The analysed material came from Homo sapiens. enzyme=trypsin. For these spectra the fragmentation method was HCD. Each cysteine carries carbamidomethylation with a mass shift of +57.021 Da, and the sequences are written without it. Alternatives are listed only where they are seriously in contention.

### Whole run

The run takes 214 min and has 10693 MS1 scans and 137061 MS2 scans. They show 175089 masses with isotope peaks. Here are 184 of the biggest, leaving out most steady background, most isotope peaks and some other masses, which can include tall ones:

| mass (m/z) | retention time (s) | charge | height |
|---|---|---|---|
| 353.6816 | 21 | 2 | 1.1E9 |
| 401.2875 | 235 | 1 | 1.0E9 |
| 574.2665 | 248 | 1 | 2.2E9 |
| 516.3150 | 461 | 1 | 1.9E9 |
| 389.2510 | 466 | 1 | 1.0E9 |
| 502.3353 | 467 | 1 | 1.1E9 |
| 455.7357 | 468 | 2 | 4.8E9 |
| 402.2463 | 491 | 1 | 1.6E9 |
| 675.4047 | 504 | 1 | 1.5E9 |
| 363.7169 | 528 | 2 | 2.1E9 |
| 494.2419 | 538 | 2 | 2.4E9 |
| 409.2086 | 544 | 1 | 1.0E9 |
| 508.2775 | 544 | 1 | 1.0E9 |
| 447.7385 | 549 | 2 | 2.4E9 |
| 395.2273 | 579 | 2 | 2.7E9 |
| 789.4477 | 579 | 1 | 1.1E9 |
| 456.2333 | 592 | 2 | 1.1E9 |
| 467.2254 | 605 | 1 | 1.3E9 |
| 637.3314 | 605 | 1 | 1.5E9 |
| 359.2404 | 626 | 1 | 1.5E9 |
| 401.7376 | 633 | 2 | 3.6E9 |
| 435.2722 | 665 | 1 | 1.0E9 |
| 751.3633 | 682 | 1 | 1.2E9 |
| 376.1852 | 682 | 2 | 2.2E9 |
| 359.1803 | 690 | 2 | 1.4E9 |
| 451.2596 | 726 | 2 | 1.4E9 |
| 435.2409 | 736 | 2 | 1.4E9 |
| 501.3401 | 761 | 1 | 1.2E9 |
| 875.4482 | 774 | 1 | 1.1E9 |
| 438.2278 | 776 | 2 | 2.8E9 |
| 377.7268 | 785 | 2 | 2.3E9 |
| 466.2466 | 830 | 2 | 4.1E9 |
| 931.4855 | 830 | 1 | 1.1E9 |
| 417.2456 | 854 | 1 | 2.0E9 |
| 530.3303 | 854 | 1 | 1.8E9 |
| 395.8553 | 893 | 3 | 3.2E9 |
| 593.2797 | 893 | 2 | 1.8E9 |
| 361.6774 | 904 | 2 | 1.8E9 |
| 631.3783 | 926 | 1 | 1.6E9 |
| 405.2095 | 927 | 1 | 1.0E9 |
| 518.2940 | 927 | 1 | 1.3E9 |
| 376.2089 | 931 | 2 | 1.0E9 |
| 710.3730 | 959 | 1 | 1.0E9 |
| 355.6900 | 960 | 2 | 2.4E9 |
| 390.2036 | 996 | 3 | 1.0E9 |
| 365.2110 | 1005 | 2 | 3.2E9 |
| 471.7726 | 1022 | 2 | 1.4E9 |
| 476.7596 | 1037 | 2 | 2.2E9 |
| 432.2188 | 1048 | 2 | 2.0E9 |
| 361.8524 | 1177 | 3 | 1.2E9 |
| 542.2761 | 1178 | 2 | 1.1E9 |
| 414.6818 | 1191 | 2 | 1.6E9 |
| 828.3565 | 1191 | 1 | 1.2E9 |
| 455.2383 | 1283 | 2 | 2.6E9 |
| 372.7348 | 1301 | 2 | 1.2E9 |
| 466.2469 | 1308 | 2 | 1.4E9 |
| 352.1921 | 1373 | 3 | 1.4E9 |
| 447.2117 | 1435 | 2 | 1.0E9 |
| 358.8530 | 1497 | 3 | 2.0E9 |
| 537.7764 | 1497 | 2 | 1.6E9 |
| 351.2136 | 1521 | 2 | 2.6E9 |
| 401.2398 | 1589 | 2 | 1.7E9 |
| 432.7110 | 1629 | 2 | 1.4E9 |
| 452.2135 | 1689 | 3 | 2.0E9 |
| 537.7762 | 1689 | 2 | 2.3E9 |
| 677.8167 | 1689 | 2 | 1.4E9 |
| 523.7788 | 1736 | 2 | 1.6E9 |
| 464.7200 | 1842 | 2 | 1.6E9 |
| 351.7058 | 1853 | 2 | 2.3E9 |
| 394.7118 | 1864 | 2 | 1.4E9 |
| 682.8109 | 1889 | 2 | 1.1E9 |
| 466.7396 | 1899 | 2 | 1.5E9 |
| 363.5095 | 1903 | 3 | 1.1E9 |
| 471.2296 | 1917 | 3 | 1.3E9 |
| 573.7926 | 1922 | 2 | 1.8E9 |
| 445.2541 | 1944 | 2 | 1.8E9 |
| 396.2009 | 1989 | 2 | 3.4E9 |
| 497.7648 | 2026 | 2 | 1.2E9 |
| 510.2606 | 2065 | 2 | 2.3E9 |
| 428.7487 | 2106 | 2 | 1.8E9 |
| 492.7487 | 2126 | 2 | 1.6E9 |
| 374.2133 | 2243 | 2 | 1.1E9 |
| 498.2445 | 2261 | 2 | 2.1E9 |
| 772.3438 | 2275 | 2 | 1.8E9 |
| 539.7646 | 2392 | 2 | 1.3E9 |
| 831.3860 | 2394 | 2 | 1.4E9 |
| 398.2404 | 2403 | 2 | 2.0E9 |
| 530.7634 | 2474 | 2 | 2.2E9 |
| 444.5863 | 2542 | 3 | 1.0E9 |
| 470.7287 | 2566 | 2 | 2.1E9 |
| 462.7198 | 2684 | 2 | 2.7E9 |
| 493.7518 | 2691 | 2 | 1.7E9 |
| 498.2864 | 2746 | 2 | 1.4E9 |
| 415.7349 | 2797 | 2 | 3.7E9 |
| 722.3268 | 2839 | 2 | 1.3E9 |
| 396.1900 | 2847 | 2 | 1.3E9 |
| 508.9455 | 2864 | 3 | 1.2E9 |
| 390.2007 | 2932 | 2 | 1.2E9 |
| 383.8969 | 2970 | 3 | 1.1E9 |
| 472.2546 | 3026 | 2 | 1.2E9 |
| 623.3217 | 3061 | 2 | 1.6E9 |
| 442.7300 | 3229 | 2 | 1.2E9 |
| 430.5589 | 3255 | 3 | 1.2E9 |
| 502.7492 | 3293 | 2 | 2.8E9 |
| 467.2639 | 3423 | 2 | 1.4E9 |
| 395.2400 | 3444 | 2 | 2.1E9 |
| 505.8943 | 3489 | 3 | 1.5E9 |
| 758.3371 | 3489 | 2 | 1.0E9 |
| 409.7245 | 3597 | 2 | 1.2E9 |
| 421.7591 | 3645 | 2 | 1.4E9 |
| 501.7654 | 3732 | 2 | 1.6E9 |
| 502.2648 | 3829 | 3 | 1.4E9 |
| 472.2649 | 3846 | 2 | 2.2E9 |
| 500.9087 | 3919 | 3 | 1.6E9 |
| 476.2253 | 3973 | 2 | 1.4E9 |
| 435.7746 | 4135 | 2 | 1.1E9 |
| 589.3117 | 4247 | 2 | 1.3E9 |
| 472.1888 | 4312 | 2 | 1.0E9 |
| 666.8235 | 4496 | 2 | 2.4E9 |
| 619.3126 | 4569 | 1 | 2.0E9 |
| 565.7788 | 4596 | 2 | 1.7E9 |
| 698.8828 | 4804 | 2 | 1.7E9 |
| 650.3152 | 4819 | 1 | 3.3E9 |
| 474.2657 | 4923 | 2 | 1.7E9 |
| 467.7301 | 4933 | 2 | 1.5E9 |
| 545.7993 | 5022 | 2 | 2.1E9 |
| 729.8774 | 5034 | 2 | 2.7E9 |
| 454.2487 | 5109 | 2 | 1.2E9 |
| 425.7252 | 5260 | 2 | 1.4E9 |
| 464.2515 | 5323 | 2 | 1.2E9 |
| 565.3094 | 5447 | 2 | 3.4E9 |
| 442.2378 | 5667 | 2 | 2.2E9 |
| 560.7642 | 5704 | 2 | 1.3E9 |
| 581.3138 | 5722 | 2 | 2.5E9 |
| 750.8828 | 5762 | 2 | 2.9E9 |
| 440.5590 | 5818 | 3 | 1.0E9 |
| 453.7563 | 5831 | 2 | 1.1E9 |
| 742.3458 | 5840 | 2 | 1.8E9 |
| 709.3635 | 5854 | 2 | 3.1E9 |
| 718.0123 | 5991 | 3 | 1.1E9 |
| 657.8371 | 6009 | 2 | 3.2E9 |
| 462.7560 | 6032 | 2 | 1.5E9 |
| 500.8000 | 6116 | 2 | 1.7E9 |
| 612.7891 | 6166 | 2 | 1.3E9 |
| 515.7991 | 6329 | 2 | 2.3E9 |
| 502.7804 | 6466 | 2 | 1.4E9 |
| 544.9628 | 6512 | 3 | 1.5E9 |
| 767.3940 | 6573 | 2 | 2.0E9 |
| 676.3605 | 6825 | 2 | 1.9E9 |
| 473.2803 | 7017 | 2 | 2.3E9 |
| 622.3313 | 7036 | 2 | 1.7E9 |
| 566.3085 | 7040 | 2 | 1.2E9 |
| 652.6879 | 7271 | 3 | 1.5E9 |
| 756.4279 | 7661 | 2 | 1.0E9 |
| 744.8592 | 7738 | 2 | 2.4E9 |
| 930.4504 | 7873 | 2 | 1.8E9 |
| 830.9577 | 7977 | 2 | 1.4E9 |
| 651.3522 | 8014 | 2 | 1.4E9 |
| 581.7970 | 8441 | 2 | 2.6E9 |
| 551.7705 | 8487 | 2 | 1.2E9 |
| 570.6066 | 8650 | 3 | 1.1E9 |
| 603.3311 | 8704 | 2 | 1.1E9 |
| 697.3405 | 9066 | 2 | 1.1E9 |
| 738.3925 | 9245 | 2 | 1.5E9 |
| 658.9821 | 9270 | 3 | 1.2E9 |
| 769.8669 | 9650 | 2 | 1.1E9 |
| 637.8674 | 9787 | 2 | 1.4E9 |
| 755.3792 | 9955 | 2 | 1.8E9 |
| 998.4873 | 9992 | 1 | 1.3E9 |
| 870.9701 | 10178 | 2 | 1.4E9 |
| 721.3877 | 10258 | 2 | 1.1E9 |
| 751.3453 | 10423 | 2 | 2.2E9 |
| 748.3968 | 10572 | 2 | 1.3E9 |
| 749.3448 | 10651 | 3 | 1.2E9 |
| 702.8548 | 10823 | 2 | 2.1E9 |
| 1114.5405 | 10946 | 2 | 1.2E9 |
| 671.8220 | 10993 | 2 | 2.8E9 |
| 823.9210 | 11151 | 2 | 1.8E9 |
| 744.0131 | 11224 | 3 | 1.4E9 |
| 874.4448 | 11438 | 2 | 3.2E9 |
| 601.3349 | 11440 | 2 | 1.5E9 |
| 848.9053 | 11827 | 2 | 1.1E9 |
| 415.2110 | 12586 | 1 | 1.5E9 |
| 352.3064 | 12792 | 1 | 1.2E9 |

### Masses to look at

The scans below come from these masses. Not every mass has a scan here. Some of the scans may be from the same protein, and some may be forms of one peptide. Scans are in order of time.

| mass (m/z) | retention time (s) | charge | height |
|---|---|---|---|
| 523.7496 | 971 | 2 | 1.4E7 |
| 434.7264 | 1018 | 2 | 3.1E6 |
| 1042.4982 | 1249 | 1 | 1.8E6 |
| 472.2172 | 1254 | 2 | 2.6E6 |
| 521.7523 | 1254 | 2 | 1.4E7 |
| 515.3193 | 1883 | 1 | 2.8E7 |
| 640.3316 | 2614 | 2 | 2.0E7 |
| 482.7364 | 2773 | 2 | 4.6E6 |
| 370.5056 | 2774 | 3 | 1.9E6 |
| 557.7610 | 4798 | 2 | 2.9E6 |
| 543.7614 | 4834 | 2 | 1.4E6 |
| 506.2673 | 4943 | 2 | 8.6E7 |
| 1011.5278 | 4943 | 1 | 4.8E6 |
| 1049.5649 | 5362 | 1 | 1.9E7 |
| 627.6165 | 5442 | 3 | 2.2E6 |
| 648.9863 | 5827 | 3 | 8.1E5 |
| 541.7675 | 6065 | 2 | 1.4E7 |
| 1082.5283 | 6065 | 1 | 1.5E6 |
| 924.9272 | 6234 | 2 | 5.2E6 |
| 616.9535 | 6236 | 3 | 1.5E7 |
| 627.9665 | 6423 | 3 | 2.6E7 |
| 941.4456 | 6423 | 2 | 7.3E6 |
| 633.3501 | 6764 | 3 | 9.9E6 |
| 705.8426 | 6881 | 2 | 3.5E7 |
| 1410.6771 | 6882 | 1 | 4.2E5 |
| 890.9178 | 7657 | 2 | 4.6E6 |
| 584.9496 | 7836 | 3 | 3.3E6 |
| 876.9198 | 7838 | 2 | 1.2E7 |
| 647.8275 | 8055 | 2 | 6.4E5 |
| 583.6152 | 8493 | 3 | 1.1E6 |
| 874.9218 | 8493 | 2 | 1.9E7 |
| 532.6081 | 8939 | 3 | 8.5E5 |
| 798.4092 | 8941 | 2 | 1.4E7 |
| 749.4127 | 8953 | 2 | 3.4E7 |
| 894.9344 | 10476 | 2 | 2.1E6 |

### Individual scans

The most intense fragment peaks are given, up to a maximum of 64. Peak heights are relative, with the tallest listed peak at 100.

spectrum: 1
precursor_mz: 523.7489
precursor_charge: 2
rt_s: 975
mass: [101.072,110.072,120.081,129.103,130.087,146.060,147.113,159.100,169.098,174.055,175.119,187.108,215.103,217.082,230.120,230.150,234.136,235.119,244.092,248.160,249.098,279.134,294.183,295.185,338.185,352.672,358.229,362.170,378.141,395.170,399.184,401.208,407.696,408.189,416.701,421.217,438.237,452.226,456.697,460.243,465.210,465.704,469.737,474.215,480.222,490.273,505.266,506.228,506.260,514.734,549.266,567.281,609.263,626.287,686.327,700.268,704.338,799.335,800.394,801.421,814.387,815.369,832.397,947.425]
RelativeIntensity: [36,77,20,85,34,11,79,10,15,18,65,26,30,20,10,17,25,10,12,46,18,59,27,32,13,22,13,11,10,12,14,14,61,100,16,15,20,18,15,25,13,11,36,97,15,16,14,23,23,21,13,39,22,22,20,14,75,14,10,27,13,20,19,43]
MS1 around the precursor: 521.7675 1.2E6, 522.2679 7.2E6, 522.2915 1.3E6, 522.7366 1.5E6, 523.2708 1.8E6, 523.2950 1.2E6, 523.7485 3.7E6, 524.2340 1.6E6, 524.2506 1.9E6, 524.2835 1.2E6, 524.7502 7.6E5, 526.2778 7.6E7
Rank 1: VDQHEW[+3.9949]TK
Confidence: good, 90%
Other contenders: none in contention
Protein: Titin (TTN, Q8WZ42)
Marked peaks: 408.189 y6-NH3++; 474.215 y7++; 129.103 y1-H2O; 147.113 y1; 110.072 immonium H; 704.338 y5; 407.696 y6-H2O++; 248.160 y2; 947.425 y7; 567.281 y4; 101.072 immonium Q; 130.087 y1-NH3; 215.103 b2; 187.108 a2; 609.263 b5; 352.672 y5++; 438.237 y3; 815.369 y6-NH3; 686.327 y5-H2O; 832.397 y6; 452.226 a4; 230.150 y2-H2O; 416.701 y6++; 480.222 b4; 799.335 b6; 465.210 y7-H2O++; 549.266 y4-H2O; 814.387 y6-H2O; 244.092 DQ internal; 395.170 QHE internal; 465.704 y7-NH3++

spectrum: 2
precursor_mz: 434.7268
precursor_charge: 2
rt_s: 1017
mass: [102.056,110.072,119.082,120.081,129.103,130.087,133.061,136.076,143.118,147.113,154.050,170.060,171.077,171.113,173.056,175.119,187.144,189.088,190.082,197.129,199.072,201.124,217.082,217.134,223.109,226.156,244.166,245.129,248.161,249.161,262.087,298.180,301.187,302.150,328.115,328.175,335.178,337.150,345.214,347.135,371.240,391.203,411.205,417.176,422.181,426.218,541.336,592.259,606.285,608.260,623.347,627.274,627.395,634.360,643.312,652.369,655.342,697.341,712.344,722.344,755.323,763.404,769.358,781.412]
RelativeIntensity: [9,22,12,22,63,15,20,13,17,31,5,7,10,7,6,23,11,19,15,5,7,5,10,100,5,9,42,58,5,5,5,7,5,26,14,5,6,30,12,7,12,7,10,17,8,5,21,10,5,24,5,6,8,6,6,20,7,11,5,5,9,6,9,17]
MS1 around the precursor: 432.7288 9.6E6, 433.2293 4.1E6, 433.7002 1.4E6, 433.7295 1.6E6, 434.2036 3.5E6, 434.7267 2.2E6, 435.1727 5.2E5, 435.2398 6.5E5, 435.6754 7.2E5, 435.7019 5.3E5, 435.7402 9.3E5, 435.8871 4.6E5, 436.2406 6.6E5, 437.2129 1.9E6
Rank 1: SEE[-18.0106]PVTPK
Confidence: good, 90%
Other contenders: none in contention
Protein: Titin (TTN, Q8WZ42)
Marked peaks: 129.103 y1-H2O; 244.166 y2; 147.113 y1; 541.336 y5; 652.369 y6; 189.088 a2; 781.412 y7; 130.087 y1-NH3; 328.115 b3; 345.214 y3; 217.082 b2; 102.056 immonium E; 226.156 y2-H2O; 199.072 b2-H2O; 763.404 y7-H2O; 634.360 y6-H2O; 722.344 b7

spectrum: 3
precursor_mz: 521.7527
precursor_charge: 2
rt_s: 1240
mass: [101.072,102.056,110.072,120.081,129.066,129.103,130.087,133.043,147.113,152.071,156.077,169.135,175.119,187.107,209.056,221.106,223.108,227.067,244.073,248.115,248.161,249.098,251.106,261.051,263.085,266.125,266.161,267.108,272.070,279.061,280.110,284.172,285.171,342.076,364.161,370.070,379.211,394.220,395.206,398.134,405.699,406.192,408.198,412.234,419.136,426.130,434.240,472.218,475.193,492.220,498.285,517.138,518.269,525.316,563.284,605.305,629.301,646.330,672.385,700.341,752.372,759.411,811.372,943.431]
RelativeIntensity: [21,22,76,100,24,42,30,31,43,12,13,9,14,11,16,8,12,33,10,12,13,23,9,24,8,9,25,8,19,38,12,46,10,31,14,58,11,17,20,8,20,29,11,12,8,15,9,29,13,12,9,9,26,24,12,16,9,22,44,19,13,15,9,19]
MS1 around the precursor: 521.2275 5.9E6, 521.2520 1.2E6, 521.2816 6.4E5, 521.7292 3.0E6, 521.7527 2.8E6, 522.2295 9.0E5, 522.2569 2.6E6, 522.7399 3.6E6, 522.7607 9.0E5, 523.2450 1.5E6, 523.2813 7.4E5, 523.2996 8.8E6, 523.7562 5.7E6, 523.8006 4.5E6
Relative to scan 1, the neutral mass is about 3.99 Da lighter. Recurring here: that scan's y1 and y2. Shifted by that mass, divided by the ion's charge: scan 1's y3 to 434.240, y4 to 563.284, y5 to 700.341, y7 to 943.431, y7++ to 472.218.
Rank 1: VDQHEWTK
Confidence: firm, 99%
Other contenders: none in contention
Protein: Titin (TTN, Q8WZ42)
Marked peaks: 110.072 immonium H; 147.113 y1; 129.103 y1-H2O; 130.087 y1-NH3; 406.192 y6-NH3++; 472.218 y7++; 102.056 immonium E; 101.072 immonium Q; 405.699 y6-H2O++; 700.341 y5; 943.431 y7; 248.161 y2; 563.284 y4; 187.107 a2; 434.240 y3; 811.372 y6-NH3

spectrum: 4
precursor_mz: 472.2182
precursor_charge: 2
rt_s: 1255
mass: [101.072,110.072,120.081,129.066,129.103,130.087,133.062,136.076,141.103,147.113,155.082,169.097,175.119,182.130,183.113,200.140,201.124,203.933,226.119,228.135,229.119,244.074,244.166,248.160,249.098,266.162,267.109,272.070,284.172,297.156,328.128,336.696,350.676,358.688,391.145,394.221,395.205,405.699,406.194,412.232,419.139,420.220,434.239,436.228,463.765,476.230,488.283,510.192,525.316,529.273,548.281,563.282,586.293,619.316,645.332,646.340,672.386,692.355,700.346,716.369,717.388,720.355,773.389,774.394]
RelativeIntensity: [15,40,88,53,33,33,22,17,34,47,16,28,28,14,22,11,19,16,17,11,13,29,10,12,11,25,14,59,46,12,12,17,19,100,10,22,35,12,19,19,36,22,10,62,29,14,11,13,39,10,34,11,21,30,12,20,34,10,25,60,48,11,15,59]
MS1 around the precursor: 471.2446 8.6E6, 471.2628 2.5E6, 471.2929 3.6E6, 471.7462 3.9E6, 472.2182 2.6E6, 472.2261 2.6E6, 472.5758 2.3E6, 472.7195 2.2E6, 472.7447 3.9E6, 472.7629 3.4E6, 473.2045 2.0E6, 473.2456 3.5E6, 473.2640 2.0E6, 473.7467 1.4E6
Compared with scan 3, this peptide measures about 99.07 Da lighter. The two peak together, so the shorter may have broken off the longer in the ion source. Shared peaks include scan 3's y1, y2, y3, y4 and y5.
Rank 1: DQHEWTK
Confidence: fair, 80%
Other contenders: none in contention
Protein: Titin (TTN, Q8WZ42), if the peptide is right
Marked peaks: 147.113 y1; 110.072 immonium H; 129.103 y1-H2O; 130.087 y1-NH3; 700.346 y5; 406.194 y6-NH3++; 350.676 y5++; 101.072 immonium Q; 510.192 b4; 248.160 y2; 405.699 y6-H2O++; 563.282 y4; 434.239 y3

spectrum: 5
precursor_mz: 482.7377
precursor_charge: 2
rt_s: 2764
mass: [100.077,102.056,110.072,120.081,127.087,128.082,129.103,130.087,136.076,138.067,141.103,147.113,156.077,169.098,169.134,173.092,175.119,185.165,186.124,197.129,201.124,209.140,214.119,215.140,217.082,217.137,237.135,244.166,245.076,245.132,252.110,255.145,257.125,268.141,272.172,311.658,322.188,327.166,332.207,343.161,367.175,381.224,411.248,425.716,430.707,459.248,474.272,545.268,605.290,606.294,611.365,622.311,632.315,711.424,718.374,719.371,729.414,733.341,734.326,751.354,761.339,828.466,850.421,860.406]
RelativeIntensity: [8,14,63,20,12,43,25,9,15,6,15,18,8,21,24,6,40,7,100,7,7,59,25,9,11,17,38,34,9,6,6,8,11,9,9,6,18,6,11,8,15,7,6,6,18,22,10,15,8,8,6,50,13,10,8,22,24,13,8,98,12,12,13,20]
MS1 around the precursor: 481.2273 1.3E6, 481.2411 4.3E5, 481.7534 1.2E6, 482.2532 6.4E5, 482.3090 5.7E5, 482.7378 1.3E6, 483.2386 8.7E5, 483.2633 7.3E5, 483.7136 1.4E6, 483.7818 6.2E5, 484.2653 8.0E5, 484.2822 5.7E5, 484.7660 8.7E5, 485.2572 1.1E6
Rank 1: NVEYHFR
Confidence: firm, 99%
Other contenders: none in contention
Protein: Titin (TTN, Q8WZ42)
Marked peaks: 186.124 a2; 751.354 y5; 110.072 immonium H; 622.311 y4; 175.119 y1; 214.119 b2; 459.248 y3; 120.081 immonium F; 322.188 y2; 136.076 immonium Y; 367.175 y5-H2O++; 102.056 immonium E; 850.421 y6; 733.341 y5-H2O; 605.290 y4-NH3; 734.326 y5-NH3; 343.161 b3; 425.716 y6++; 311.658 y4++

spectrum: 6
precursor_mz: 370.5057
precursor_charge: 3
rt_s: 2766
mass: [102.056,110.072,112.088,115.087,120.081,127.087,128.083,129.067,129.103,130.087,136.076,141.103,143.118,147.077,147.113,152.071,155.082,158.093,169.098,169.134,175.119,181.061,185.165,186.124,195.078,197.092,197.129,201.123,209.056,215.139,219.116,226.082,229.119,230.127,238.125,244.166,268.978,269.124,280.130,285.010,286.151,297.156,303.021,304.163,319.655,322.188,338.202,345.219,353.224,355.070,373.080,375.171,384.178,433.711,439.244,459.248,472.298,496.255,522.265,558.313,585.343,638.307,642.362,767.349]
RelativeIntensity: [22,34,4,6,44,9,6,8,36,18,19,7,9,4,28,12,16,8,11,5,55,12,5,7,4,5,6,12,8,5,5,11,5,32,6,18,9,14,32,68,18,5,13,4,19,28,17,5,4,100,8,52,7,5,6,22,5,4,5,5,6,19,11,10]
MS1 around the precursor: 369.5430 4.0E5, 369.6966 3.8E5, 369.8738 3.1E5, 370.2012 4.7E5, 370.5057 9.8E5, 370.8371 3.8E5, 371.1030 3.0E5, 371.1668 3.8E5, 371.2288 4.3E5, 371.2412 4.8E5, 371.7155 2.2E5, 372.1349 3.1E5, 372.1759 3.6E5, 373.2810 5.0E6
Rank 1: no confident match

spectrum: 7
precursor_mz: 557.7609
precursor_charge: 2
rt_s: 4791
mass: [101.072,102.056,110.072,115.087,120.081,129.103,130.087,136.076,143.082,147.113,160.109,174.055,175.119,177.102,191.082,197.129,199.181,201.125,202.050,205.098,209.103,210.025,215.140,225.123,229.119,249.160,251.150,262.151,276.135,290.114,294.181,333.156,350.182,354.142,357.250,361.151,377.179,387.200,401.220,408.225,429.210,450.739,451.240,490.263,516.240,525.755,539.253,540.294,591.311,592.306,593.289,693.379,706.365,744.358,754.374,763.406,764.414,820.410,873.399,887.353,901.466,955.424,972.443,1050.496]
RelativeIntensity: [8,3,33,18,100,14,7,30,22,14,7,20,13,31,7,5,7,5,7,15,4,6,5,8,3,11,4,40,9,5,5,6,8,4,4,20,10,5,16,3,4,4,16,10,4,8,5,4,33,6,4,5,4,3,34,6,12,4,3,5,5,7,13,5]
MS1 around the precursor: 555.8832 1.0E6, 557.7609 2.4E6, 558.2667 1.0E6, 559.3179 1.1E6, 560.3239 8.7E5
Rank 1: AAW[+31.9898]YTIDSR
Confidence: good, 90%
Other contenders: none in contention
Protein: Titin (TTN, Q8WZ42)
Marked peaks: 262.151 y2; 754.374 y6; 591.311 y5; 136.076 immonium Y; 143.082 b2; 361.151 b3; 115.087 a2; 972.443 y7; 175.119 y1; 490.263 y4; 377.179 y3; 955.424 y7-NH3; 333.156 a3

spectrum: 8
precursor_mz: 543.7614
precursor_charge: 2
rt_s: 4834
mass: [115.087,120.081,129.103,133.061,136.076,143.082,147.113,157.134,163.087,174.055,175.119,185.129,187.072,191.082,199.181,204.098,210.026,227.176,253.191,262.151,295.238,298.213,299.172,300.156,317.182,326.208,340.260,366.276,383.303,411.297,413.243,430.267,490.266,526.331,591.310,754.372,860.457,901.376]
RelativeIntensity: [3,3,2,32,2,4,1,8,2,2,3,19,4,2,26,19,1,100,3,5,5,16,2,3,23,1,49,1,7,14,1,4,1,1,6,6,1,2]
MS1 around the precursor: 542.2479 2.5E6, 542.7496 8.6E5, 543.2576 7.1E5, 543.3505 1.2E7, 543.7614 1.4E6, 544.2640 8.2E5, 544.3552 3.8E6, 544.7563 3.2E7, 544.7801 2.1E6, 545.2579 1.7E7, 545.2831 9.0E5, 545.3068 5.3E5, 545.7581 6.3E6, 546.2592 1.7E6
Rank 1: AAW[+3.9949]YTIDSR
Confidence: tentative, 40%
Other contenders: none in contention
Protein: Titin (TTN, Q8WZ42), if the peptide is right
Marked peaks: 754.372 y6; 591.310 y5; 262.151 y2; 143.082 b2; 175.119 y1; 115.087 a2; 136.076 immonium Y; 490.266 y4

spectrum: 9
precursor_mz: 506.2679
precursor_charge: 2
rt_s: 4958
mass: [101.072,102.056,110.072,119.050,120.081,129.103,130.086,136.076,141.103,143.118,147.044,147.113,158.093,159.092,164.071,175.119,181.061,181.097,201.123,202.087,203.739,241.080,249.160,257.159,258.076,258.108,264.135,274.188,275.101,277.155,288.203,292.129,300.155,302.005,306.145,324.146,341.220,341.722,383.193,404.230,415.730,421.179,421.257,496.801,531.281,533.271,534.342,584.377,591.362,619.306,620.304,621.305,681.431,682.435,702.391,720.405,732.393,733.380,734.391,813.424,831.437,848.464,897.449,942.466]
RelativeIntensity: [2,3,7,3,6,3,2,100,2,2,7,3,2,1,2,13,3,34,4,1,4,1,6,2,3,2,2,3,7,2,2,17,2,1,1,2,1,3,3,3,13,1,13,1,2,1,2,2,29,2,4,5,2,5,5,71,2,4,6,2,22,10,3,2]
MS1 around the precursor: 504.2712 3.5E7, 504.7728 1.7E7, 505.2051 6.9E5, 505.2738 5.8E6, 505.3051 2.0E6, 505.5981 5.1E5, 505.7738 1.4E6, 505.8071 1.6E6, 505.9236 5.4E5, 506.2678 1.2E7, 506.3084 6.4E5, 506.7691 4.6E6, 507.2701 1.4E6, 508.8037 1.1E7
Rank 1: YQEGIFVR
Confidence: firm, 99%
Other contenders: none in contention
Protein: Titin (TTN, Q8WZ42)
Marked peaks: 136.076 immonium Y; 720.405 y6; 591.362 y5; 831.437 y7-NH3; 292.129 b2; 415.730 y7-H2O++; 421.257 y3; 175.119 y1; 848.464 y7; 275.101 b2-NH3; 120.081 immonium F; 702.391 y6-H2O; 274.188 y2; 404.230 y3-NH3; 102.056 immonium E; 258.108 QE internal; 264.135 a2; 534.342 y4; 300.155 EGI internal; 257.159 y2-NH3; 101.072 immonium Q; 158.093 y1-NH3

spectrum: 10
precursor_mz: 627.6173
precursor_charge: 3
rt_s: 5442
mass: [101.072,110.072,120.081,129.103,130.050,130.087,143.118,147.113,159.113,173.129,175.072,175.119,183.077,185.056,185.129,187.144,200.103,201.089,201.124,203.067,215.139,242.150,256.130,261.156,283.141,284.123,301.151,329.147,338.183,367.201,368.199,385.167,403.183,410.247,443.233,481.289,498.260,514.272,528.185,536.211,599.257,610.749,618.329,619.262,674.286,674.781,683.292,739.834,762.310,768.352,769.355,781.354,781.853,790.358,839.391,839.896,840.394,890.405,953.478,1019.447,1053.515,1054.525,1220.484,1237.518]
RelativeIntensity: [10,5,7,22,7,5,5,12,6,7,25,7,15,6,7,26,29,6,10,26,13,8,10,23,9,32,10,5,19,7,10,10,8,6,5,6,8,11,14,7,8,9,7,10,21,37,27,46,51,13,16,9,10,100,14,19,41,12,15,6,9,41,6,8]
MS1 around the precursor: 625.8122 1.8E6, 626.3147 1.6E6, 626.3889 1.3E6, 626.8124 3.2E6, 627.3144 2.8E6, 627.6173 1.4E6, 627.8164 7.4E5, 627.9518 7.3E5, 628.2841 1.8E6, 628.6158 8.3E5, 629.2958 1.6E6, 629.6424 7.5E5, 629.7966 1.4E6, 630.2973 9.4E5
Rank 1: DSVTLQW[+31.9898]EKPECDGGK
Confidence: good, 90%
Other contenders: none in contention
Protein: Titin (TTN, Q8WZ42)
Marked peaks: 790.358 y13++; 762.310 y7; 739.834 y12++; 674.781 y11-NH3++; 284.123 b3-H2O; 683.292 y11++; 187.144 TL-CO internal; 203.067 b2; 175.072 a2; 261.156 y3; 129.103 y1-H2O; 674.286 y11-H2O++; 839.896 y14++; 215.139 TL internal; 890.405 y8; 147.113 y1; 201.124 VT internal; 619.262 y10++; 101.072 immonium Q; 781.853 y13-H2O++ isotope; 610.749 y10-NH3++; 781.354 y13-H2O++; 403.183 b4; 242.150 LQ internal; 498.260 b5-H2O; 1237.518 y10; 536.211 y5; 173.129 VT-CO internal; 185.056 b2-H2O; 1220.484 y10-NH3; 1019.447 y9; 130.087 y1-NH3

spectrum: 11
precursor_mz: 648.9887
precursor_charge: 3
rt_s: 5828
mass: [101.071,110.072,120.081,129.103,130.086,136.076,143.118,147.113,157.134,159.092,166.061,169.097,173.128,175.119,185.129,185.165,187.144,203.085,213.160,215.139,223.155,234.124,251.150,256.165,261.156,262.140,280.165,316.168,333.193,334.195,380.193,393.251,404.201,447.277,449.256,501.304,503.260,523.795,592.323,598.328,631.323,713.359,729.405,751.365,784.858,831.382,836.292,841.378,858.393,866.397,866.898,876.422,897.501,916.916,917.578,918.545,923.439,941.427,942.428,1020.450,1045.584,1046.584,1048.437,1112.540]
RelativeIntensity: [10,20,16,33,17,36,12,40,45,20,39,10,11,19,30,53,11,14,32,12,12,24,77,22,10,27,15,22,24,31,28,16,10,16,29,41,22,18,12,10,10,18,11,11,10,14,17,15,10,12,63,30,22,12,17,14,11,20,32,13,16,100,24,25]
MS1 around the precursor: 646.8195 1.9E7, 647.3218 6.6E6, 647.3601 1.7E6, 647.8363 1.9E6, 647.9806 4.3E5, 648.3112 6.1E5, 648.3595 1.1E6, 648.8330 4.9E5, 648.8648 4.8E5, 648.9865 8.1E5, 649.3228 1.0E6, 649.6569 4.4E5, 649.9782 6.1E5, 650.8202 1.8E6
Rank 1: VLACNAGGPGEPAEVPGTVK + a sodium ion in place of a proton (+21.982 Da) (site open)
Confidence: tentative, 40%
Other contenders: none in contention
Protein: Titin (TTN, Q8WZ42), if the peptide is right
Marked peaks: 251.150 y5++; 866.898 y18++; 185.165 a2; 501.304 y5; 147.113 y1; 129.103 y1-H2O; 213.160 b2; 449.256 y9++; 1048.437 b11; 897.501 y9; 130.086 y1-NH3; 831.382 y17++; 1020.450 a11; 923.439 y19++; 729.405 y7; 751.365 y16++; 858.393 y18-NH3++

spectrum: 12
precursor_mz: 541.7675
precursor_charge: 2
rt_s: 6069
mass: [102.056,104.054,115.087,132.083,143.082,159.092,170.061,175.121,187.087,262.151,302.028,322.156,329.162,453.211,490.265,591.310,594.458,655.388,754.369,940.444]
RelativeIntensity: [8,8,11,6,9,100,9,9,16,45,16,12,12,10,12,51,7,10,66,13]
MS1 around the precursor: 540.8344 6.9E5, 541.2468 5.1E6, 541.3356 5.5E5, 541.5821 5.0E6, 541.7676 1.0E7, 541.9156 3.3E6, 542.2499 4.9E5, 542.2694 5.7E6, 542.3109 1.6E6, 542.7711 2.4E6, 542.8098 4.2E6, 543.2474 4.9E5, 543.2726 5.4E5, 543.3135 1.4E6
Relative to scan 7, the neutral mass is about 31.99 Da lighter. Recurring here: scan 7's b2, y1, y2, y4, y5 and y6. Shifted by that mass: that scan's b3 to 329.162, y7 to 940.444.
Rank 1: AAWYTIDSR
Confidence: firm, 99%
Other contenders: none in contention
Protein: Titin (TTN, Q8WZ42)
Marked peaks: 159.092 immonium W; 754.369 y6; 591.310 y5; 262.151 y2; 940.444 y7; 490.265 y4; 329.162 b3; 115.087 a2; 143.082 b2; 175.121 y1

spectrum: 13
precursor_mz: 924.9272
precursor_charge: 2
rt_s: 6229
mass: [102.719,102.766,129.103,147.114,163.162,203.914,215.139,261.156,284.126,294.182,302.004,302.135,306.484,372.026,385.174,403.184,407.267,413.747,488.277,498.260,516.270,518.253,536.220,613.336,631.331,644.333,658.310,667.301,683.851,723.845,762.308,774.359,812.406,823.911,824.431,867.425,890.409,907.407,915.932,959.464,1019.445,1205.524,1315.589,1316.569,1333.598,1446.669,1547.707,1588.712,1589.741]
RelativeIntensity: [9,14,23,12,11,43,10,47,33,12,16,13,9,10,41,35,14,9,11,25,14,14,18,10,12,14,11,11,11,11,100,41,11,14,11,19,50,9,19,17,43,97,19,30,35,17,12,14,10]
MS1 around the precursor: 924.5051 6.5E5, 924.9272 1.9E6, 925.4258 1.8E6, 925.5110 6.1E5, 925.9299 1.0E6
Relative to scan 10, this peptide measures about 31.99 Da lighter. Shared peaks include that scan's b4, y1, y3, y5, y7, y8 and y9. Moved by the same mass, divided by the ion's charge: scan 10's y10 to 1205.524, y11++ to 667.301, y12++ to 723.845, y13++ to 774.359, y14++ to 823.911.
Rank 1: DSVTLQWEKPECDGGK
Confidence: firm, 99%
Other contenders: none in contention
Protein: Titin (TTN, Q8WZ42)
Marked peaks: 762.308 y7; 1205.524 y10; 890.409 y8; 261.156 y3; 1019.445 y9; 774.359 y13++; 385.174 b4-H2O; 1333.598 y11; 403.184 b4; 284.126 b3-H2O; 1316.569 y11-NH3; 498.260 b5-H2O; 129.103 y1-H2O; 867.425 y15++; 915.932 prec-H2O++; 1315.589 y11-H2O; 536.220 y5; 1446.669 y12; 959.464 b8; 644.333 b6; 823.911 y14++; 516.270 b5; 1588.712 b13; 302.135 b3; 1547.707 y13; 147.114 y1; 667.301 y11++; 488.277 a5; 723.845 y12++; 812.406 b7-H2O; 215.139 TL internal

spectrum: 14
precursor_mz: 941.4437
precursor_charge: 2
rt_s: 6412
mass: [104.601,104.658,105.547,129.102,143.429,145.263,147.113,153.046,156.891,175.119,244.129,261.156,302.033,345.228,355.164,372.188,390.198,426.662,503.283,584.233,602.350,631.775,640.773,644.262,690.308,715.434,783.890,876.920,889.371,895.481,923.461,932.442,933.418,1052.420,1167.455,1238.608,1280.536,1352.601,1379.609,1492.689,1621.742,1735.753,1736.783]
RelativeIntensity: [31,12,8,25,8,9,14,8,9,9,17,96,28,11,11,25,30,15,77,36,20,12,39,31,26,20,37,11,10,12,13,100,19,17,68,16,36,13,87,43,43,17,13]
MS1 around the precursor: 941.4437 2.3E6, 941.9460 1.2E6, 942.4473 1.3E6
Rank 1: EADRGDSGTYDLVLENK
Confidence: firm, 99%
Other contenders: none in contention
Protein: Titin (TTN, Q8WZ42)
Marked peaks: 932.442 prec-H2O++; 261.156 y2; 1379.609 b13; 503.283 y4; 1167.455 b11; 1621.742 b15; 1492.689 b14; 640.773 b12++; 783.890 y14++; 1280.536 b12; 584.233 b11++; 644.262 b6; 390.198 y3; 690.308 b13++; 372.188 y3-H2O; 129.102 y1-H2O; 602.350 y5; 715.434 y6; 1052.420 b10; 244.129 y2-NH3; 147.113 y1; 876.920 y16++; 889.371 b9

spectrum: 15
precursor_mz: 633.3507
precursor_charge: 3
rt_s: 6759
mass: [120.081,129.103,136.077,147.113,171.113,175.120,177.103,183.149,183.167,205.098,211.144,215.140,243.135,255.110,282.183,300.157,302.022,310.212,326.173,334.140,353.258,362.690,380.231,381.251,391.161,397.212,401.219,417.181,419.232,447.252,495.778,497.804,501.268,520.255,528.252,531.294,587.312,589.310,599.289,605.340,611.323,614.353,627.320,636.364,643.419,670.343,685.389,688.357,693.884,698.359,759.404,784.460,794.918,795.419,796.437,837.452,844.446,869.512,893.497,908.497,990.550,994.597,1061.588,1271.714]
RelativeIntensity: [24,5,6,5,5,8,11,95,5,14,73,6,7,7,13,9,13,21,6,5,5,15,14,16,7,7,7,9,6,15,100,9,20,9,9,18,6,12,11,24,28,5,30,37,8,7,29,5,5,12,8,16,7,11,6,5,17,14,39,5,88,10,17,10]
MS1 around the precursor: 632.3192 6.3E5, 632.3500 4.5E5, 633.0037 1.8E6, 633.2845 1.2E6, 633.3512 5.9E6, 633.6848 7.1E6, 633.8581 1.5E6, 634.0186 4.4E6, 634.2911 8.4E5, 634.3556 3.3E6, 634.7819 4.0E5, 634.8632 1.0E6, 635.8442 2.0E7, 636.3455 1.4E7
Rank 1: PIVAMDPIAPPGKPQNPR
Confidence: firm, 99%
Other contenders: none in contention
Protein: Titin (TTN, Q8WZ42)
Marked peaks: 495.778 y9++; 183.149 a2; 990.550 y9; 211.144 b2; 893.497 y8; 636.364 y12++; 627.320 b6; 611.323 y5; 605.340 PPGKPQ internal; 310.212 b3; 531.294 y10++; 844.446 y16++; 1061.588 y10; 381.251 b4; 447.252 y8++; 380.231 PPGK internal; 282.183 PIA internal; 795.419 y15++ isotope; 1271.714 y12; 417.181 VAMD internal; 759.404 y14++; 175.120 y1; 794.918 y15++; 326.173 DPI internal; 796.437 y7; 908.497 b9; 837.452 b8; 171.113 VA internal; 693.884 y13++

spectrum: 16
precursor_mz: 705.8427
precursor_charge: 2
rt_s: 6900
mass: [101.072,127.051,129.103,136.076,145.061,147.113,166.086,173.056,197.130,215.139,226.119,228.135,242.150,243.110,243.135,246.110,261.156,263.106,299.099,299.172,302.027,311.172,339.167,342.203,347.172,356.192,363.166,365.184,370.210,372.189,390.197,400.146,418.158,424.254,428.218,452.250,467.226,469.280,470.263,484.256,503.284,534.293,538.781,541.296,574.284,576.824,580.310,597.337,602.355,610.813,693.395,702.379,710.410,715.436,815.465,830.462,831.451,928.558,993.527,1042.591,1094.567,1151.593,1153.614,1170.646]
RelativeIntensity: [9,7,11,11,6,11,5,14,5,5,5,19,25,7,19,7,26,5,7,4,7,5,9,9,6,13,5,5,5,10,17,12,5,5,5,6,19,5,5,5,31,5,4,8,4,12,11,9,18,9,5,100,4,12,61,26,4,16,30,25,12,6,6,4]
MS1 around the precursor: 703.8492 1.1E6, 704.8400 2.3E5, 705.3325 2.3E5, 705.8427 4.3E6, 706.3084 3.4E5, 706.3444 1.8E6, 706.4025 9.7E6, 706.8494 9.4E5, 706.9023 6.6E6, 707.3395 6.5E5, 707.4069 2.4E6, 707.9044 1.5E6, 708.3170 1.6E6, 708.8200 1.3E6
Against scan 14, the neutral mass is about 471.20 Da lighter. Recurring here: scan 14's y1, y2, y3, y4, y5 and y6. Shifted by that mass: that scan's b6 to 173.056 (b2 here), b9 to 418.158 (b5 here).
Rank 1: GDSGTYDLVLENK
Confidence: firm, 99%
Other contenders: none in contention
Protein: Titin (TTN, Q8WZ42)
Marked peaks: 503.284 y4; 993.527 y8; 830.462 y7; 261.156 y2; 602.355 y5; 390.197 y3; 173.056 b2; 1094.567 y9; 715.436 y6; 400.146 b5-H2O; 129.103 y1-H2O; 147.113 y1; 136.076 immonium Y; 372.189 y3-H2O; 610.813 y11-H2O++; 342.203 VLE internal; 299.099 b4-H2O; 246.110 SGT internal; 145.061 a2; 1151.593 y10; 418.158 b5; 538.781 y9-H2O++
Apparently also in the isolation window: GALQNIIPASTGAAK, 2+, precursor 706.40. Ions: 242.150 b3; 370.210 b4; 534.293 y6; 597.337 b6; 702.379 y8; 815.465 y9; 1042.591 y11; 1170.646 y12

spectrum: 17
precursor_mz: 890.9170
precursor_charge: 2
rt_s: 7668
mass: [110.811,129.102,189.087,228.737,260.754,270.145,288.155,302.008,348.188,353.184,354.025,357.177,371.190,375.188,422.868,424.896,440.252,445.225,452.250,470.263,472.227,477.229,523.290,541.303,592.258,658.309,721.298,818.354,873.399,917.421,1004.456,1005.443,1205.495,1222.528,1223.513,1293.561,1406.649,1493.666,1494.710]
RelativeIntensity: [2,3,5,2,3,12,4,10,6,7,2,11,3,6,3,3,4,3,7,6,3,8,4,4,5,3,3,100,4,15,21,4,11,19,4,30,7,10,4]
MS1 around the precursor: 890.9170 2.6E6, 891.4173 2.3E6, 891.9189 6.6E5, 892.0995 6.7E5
Rank 1: TSVSLAW[+31.9898]SVPEDEGGSK
Confidence: good, 90%
Other contenders: none in contention
Protein: Titin (TTN, Q8WZ42)
Marked peaks: 818.354 y8; 1293.561 y12; 1004.456 y10; 1222.528 y11; 917.421 y9; 270.145 b3-H2O; 1205.495 y11-NH3; 357.177 b4-H2O; 1493.666 y14; 477.229 y5; 1406.649 y13; 470.263 b5-H2O; 348.188 y4; 375.188 b4; 592.258 y6; 189.087 b2; 541.303 b6-H2O; 288.155 b3; 721.298 y7; 129.102 y1-H2O

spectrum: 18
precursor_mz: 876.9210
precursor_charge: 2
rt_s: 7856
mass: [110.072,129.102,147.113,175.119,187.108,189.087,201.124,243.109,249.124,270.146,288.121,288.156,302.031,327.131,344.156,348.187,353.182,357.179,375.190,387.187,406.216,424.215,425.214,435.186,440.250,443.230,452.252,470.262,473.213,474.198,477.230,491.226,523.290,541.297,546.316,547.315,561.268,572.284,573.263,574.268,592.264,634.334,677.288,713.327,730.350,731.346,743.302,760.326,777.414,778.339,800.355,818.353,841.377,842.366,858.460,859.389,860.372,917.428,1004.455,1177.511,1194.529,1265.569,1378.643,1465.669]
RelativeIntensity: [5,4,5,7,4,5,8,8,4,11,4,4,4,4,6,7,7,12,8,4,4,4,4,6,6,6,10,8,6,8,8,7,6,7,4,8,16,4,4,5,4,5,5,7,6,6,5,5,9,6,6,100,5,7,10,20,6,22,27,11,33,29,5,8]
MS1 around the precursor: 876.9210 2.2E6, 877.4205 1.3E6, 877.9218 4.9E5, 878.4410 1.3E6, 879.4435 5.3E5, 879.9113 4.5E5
Against scan 17, this peptide measures about 27.99 Da lighter. Recurring here: scan 17's b3, b4, y4, y5, y6, y8, y9 and y10. Shifted by that mass: scan 17's y11 to 1194.529, y12 to 1265.569, y13 to 1378.643, y14 to 1465.669.
Rank 1: TSVSLAW[+3.9949]SVPEDEGGSK
Confidence: good, 90%
Other contenders: none in contention
Protein: Titin (TTN, Q8WZ42)
Marked peaks: 818.353 y8; 1194.529 y11; 1265.569 y12; 1004.455 y10; 917.428 y9; 357.179 b4-H2O; 270.146 b3-H2O; 1177.511 y11-NH3; 201.124 SL internal; 470.262 b5-H2O; 477.230 y5; 375.190 b4; 1465.669 y14; 541.297 b6-H2O; 348.187 y4; 1378.643 y13; 147.113 y1; 189.087 b2; 187.108 SV internal; 129.102 y1-H2O; 592.264 y6; 288.156 b3

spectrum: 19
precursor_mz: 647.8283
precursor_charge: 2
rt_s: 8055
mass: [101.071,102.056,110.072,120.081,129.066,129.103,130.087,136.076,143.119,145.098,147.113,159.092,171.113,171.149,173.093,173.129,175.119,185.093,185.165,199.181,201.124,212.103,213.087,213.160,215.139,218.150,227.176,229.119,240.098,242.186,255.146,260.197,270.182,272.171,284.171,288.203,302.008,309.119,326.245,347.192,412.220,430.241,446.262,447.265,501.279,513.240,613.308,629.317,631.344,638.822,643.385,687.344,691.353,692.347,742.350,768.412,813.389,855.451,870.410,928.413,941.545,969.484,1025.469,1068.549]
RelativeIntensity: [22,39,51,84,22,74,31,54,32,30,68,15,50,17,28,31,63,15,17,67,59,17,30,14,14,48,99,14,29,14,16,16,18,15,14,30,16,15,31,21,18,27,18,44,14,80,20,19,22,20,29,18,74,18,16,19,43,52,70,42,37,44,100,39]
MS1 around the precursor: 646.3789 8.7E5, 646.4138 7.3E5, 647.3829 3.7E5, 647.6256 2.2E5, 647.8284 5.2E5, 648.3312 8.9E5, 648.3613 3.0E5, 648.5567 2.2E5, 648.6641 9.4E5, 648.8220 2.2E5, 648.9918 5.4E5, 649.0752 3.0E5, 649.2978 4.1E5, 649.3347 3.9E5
Rank 1: GLVPDAEYQFR
Confidence: firm, 99%
Other contenders: none in contention
Protein: Titin (TTN, Q8WZ42)
Marked peaks: 1025.469 y8; 120.081 immonium F; 513.240 y8++; 175.119 y1; 136.076 immonium Y; 171.113 b2; 813.389 y6; 928.413 y7; 102.056 immonium E; 143.119 a2; 101.071 immonium Q; 638.822 prec-H2O++; 613.308 y4; 270.182 b3; 742.350 y5; 242.186 a3

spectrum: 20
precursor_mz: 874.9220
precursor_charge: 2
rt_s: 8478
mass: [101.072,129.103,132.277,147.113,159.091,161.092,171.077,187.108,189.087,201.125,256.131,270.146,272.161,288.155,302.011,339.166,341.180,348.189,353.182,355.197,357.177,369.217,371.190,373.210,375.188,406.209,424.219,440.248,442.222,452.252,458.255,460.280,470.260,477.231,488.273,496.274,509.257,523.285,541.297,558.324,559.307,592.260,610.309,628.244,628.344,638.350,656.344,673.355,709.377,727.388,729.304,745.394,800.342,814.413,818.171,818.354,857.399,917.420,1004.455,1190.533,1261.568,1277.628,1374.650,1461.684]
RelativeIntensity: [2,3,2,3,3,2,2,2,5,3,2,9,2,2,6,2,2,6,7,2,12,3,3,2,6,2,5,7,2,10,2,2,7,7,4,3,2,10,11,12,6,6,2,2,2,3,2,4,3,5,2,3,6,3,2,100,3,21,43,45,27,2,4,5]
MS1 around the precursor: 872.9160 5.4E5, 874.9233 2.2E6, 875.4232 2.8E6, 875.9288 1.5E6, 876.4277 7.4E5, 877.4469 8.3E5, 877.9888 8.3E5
Relative to scan 18, this peptide measures about 4.00 Da lighter. The peaks in common include scan 18's b4, y1, y4, y5, y6, y8, y9 and y10. Moved by the same mass: scan 18's y11 to 1190.533, y12 to 1261.568, y13 to 1374.650, y14 to 1461.684.
Rank 1: TSVSLAWSVPEDEGGSK
Confidence: firm, 99%
Other contenders: none in contention
Protein: Titin (TTN, Q8WZ42)
Marked peaks: 818.354 y8; 1190.533 y11; 1004.455 y10; 1261.568 y12; 917.420 y9; 357.177 b4-H2O; 541.297 b6-H2O; 270.146 b3-H2O; 477.231 y5; 470.260 b5-H2O; 800.342 y8-H2O; 375.188 b4; 559.307 b6; 592.260 y6; 348.189 y4; 189.087 b2; 1461.684 y14; 1374.650 y13; 488.273 b5; 159.091 immonium W; 201.125 SL internal; 745.394 b7; 129.103 y1-H2O; 814.413 b8-H2O; 147.113 y1; 272.161 SLA internal; 171.077 b2-H2O; 187.108 SV internal; 288.155 b3; 460.280 a5; 161.092 a2

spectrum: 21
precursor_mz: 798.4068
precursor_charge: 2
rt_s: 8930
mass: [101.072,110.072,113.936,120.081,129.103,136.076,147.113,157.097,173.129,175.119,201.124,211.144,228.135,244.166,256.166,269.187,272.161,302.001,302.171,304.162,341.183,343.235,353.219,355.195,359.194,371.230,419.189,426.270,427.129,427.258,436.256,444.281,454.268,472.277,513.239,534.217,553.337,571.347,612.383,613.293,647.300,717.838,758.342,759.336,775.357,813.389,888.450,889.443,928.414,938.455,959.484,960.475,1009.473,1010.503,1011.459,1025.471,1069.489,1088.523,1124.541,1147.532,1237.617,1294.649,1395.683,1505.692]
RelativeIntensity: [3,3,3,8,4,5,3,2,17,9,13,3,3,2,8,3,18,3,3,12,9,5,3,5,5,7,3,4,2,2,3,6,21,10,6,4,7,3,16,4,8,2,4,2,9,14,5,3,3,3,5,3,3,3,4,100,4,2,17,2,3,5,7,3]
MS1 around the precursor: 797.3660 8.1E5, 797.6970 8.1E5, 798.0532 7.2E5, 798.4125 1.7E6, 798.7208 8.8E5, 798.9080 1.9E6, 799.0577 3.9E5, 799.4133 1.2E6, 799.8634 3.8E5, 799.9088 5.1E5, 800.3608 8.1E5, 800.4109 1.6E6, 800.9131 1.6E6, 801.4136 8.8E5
Compared with scan 19, the neutral mass is about 301.16 Da heavier. Shared peaks include that scan's y1, y6, y7, y8 and y8++. Shifted by that mass: that scan's b2 to 472.277 (b5 here), b3 to 571.347 (b6 here).
Rank 1: TVTGLVPDAEYQFR
Confidence: firm, 99%
Other contenders: none in contention
Protein: Titin (TTN, Q8WZ42)
Marked peaks: 1025.471 y8; 454.268 b5-H2O; 272.161 TGL internal; 173.129 a2; 1124.541 y9; 813.389 y6; 201.124 b2; 472.277 b5; 175.119 y1; 341.183 b4-H2O; 120.081 immonium F; 1395.683 y12; 553.337 b6-H2O; 371.230 VTGL internal; 444.281 a5; 513.239 y8++; 1294.649 y11; 359.194 b4; 136.076 immonium Y; 101.072 immonium Q; 302.171 b3; 1237.617 y10; 571.347 b6; 928.414 y7

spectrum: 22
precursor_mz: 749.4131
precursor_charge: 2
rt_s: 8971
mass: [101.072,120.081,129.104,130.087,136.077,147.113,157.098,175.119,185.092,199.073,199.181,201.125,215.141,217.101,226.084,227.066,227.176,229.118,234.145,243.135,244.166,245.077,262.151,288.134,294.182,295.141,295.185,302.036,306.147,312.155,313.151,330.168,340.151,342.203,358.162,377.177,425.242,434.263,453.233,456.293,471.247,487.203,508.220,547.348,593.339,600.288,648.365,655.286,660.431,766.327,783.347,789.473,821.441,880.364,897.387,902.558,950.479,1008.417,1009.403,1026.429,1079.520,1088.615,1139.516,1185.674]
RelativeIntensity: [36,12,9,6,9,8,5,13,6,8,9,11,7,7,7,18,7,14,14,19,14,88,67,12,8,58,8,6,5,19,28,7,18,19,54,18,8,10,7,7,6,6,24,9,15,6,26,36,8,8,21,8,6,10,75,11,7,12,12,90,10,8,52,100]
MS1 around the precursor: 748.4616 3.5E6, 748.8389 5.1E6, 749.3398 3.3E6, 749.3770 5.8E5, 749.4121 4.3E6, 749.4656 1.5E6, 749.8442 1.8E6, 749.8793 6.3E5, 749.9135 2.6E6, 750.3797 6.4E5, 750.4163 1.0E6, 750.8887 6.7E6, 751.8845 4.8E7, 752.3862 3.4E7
Rank 1: PSQPGELEILSISK
Confidence: firm, 99%
Other contenders: none in contention
Protein: Titin (TTN, Q8WZ42)
Marked peaks: 1185.674 y11; 295.141 b3-H2O; 101.072 immonium Q; 313.151 b3; 648.365 y12-H2O++; 593.339 y11++; 234.145 y2; 902.558 y8; 434.263 y4; 129.104 y1-H2O; 547.348 y5; 660.431 y6; 147.113 y1; 789.473 y7; 1088.615 y10; 185.092 b2; 130.087 y1-NH3; 157.098 a2

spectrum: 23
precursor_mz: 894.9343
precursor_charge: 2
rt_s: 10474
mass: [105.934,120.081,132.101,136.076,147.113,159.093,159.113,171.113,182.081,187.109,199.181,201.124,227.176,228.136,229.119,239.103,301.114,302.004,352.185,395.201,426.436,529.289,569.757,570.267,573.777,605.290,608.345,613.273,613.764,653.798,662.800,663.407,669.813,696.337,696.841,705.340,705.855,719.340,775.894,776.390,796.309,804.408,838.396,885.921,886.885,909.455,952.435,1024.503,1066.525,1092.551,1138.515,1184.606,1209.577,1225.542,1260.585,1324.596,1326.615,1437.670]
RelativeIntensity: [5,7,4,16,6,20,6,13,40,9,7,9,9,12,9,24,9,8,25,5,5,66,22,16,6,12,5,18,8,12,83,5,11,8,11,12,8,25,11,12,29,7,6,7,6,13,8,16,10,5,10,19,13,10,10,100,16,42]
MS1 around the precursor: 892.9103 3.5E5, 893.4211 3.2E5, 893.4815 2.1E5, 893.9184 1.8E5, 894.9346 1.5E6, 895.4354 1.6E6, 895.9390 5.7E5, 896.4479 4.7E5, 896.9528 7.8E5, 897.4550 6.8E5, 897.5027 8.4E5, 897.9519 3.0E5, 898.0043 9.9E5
Rank 1: VSWRPPADDGGADILGY
Confidence: firm, 99%
Other contenders: none in contention
Protein: Titin (TTN, Q8WZ42)
Marked peaks: 1324.596 b13; 662.800 b13++; 529.289 b4; 1437.670 b14; 182.081 y1; 719.340 b14++; 352.185 y3; 239.103 y2; 569.757 b11++; 159.093 immonium W; 136.076 immonium Y; 1024.503 b9; 909.455 b8; 171.113 LG internal; 1209.577 b12; 653.798 b13-H2O++; 605.290 b12++; 776.390 b15++ isotope; 775.894 b15++; 1260.585 y13; 1138.515 b11; 201.124 DI-CO internal; 229.119 DI internal; 227.176 IL internal; 301.114 DGGA internal; 187.109 b2; 885.921 prec-H2O++; 199.181 IL-CO internal; 804.408 b16++; 159.113 a2

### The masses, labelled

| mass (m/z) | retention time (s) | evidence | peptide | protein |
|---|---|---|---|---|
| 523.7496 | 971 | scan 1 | VDQHEW[+3.9949]TK | TTN |
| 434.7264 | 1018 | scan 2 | SEE[-18.0106]PVTPK | TTN |
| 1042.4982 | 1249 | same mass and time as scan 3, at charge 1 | VDQHEWTK | TTN |
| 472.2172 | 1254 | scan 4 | DQHEWTK (uncertain) | TTN, if the peptide is right |
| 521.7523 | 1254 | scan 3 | VDQHEWTK | TTN |
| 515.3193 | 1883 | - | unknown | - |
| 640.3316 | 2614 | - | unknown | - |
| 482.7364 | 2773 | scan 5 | NVEYHFR | TTN |
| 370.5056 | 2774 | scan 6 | unknown | - |
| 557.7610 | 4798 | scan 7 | AAW[+31.9898]YTIDSR | TTN |
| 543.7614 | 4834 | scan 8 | AAW[+3.9949]YTIDSR (only a guess) | TTN, if the peptide is right |
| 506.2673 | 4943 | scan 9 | YQEGIFVR | TTN |
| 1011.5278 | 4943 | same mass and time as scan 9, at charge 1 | YQEGIFVR | TTN |
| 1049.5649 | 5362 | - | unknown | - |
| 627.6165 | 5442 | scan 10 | DSVTLQW[+31.9898]EKPECDGGK | TTN |
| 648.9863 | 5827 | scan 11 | VLACNAGGPGEPAEVPGTVK, carrying a sodium ion in place of a proton (+21.982 Da) at an undetermined site (only a guess) | TTN, if the peptide is right |
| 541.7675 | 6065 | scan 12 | AAWYTIDSR | TTN |
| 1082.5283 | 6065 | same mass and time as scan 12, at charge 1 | AAWYTIDSR | TTN |
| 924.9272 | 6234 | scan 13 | DSVTLQWEKPECDGGK | TTN |
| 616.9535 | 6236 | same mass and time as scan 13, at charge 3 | DSVTLQWEKPECDGGK | TTN |
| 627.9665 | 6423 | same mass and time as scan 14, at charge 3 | EADRGDSGTYDLVLENK | TTN |
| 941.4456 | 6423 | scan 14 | EADRGDSGTYDLVLENK | TTN |
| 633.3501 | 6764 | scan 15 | PIVAMDPIAPPGKPQNPR | TTN |
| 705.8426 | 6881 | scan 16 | GDSGTYDLVLENK | TTN |
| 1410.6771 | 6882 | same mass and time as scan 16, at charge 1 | GDSGTYDLVLENK | TTN |
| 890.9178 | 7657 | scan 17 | TSVSLAW[+31.9898]SVPEDEGGSK | TTN |
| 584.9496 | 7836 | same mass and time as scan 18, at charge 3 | TSVSLAW[+3.9949]SVPEDEGGSK | TTN |
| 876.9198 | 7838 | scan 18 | TSVSLAW[+3.9949]SVPEDEGGSK | TTN |
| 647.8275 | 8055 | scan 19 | GLVPDAEYQFR | TTN |
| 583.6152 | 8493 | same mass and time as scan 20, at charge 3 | TSVSLAWSVPEDEGGSK | TTN |
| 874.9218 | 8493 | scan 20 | TSVSLAWSVPEDEGGSK | TTN |
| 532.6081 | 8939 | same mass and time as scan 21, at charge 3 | TVTGLVPDAEYQFR | TTN |
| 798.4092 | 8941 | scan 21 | TVTGLVPDAEYQFR | TTN |
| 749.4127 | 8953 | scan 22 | PSQPGELEILSISK | TTN |
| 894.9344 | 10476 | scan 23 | VSWRPPADDGGADILGY | TTN |

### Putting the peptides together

- Scans 1, 2, 3, 5, 7, 9, 10, 12, 13, 14, 15, 16, 17, 18, 19, 20, 21, 22 and 23: 14 peptides of Titin (TTN, Q8WZ42). These scans cover residues 30950-30967, 30974-30990, 31001-31008, 31069-31076, 31123-31139, 31174-31190, 31200-31208, 31222-31228, 31243-31250, 31317-31330 and 31358-31387 of its 34350 residues. Scans 4, 8 and 11 may belong here too.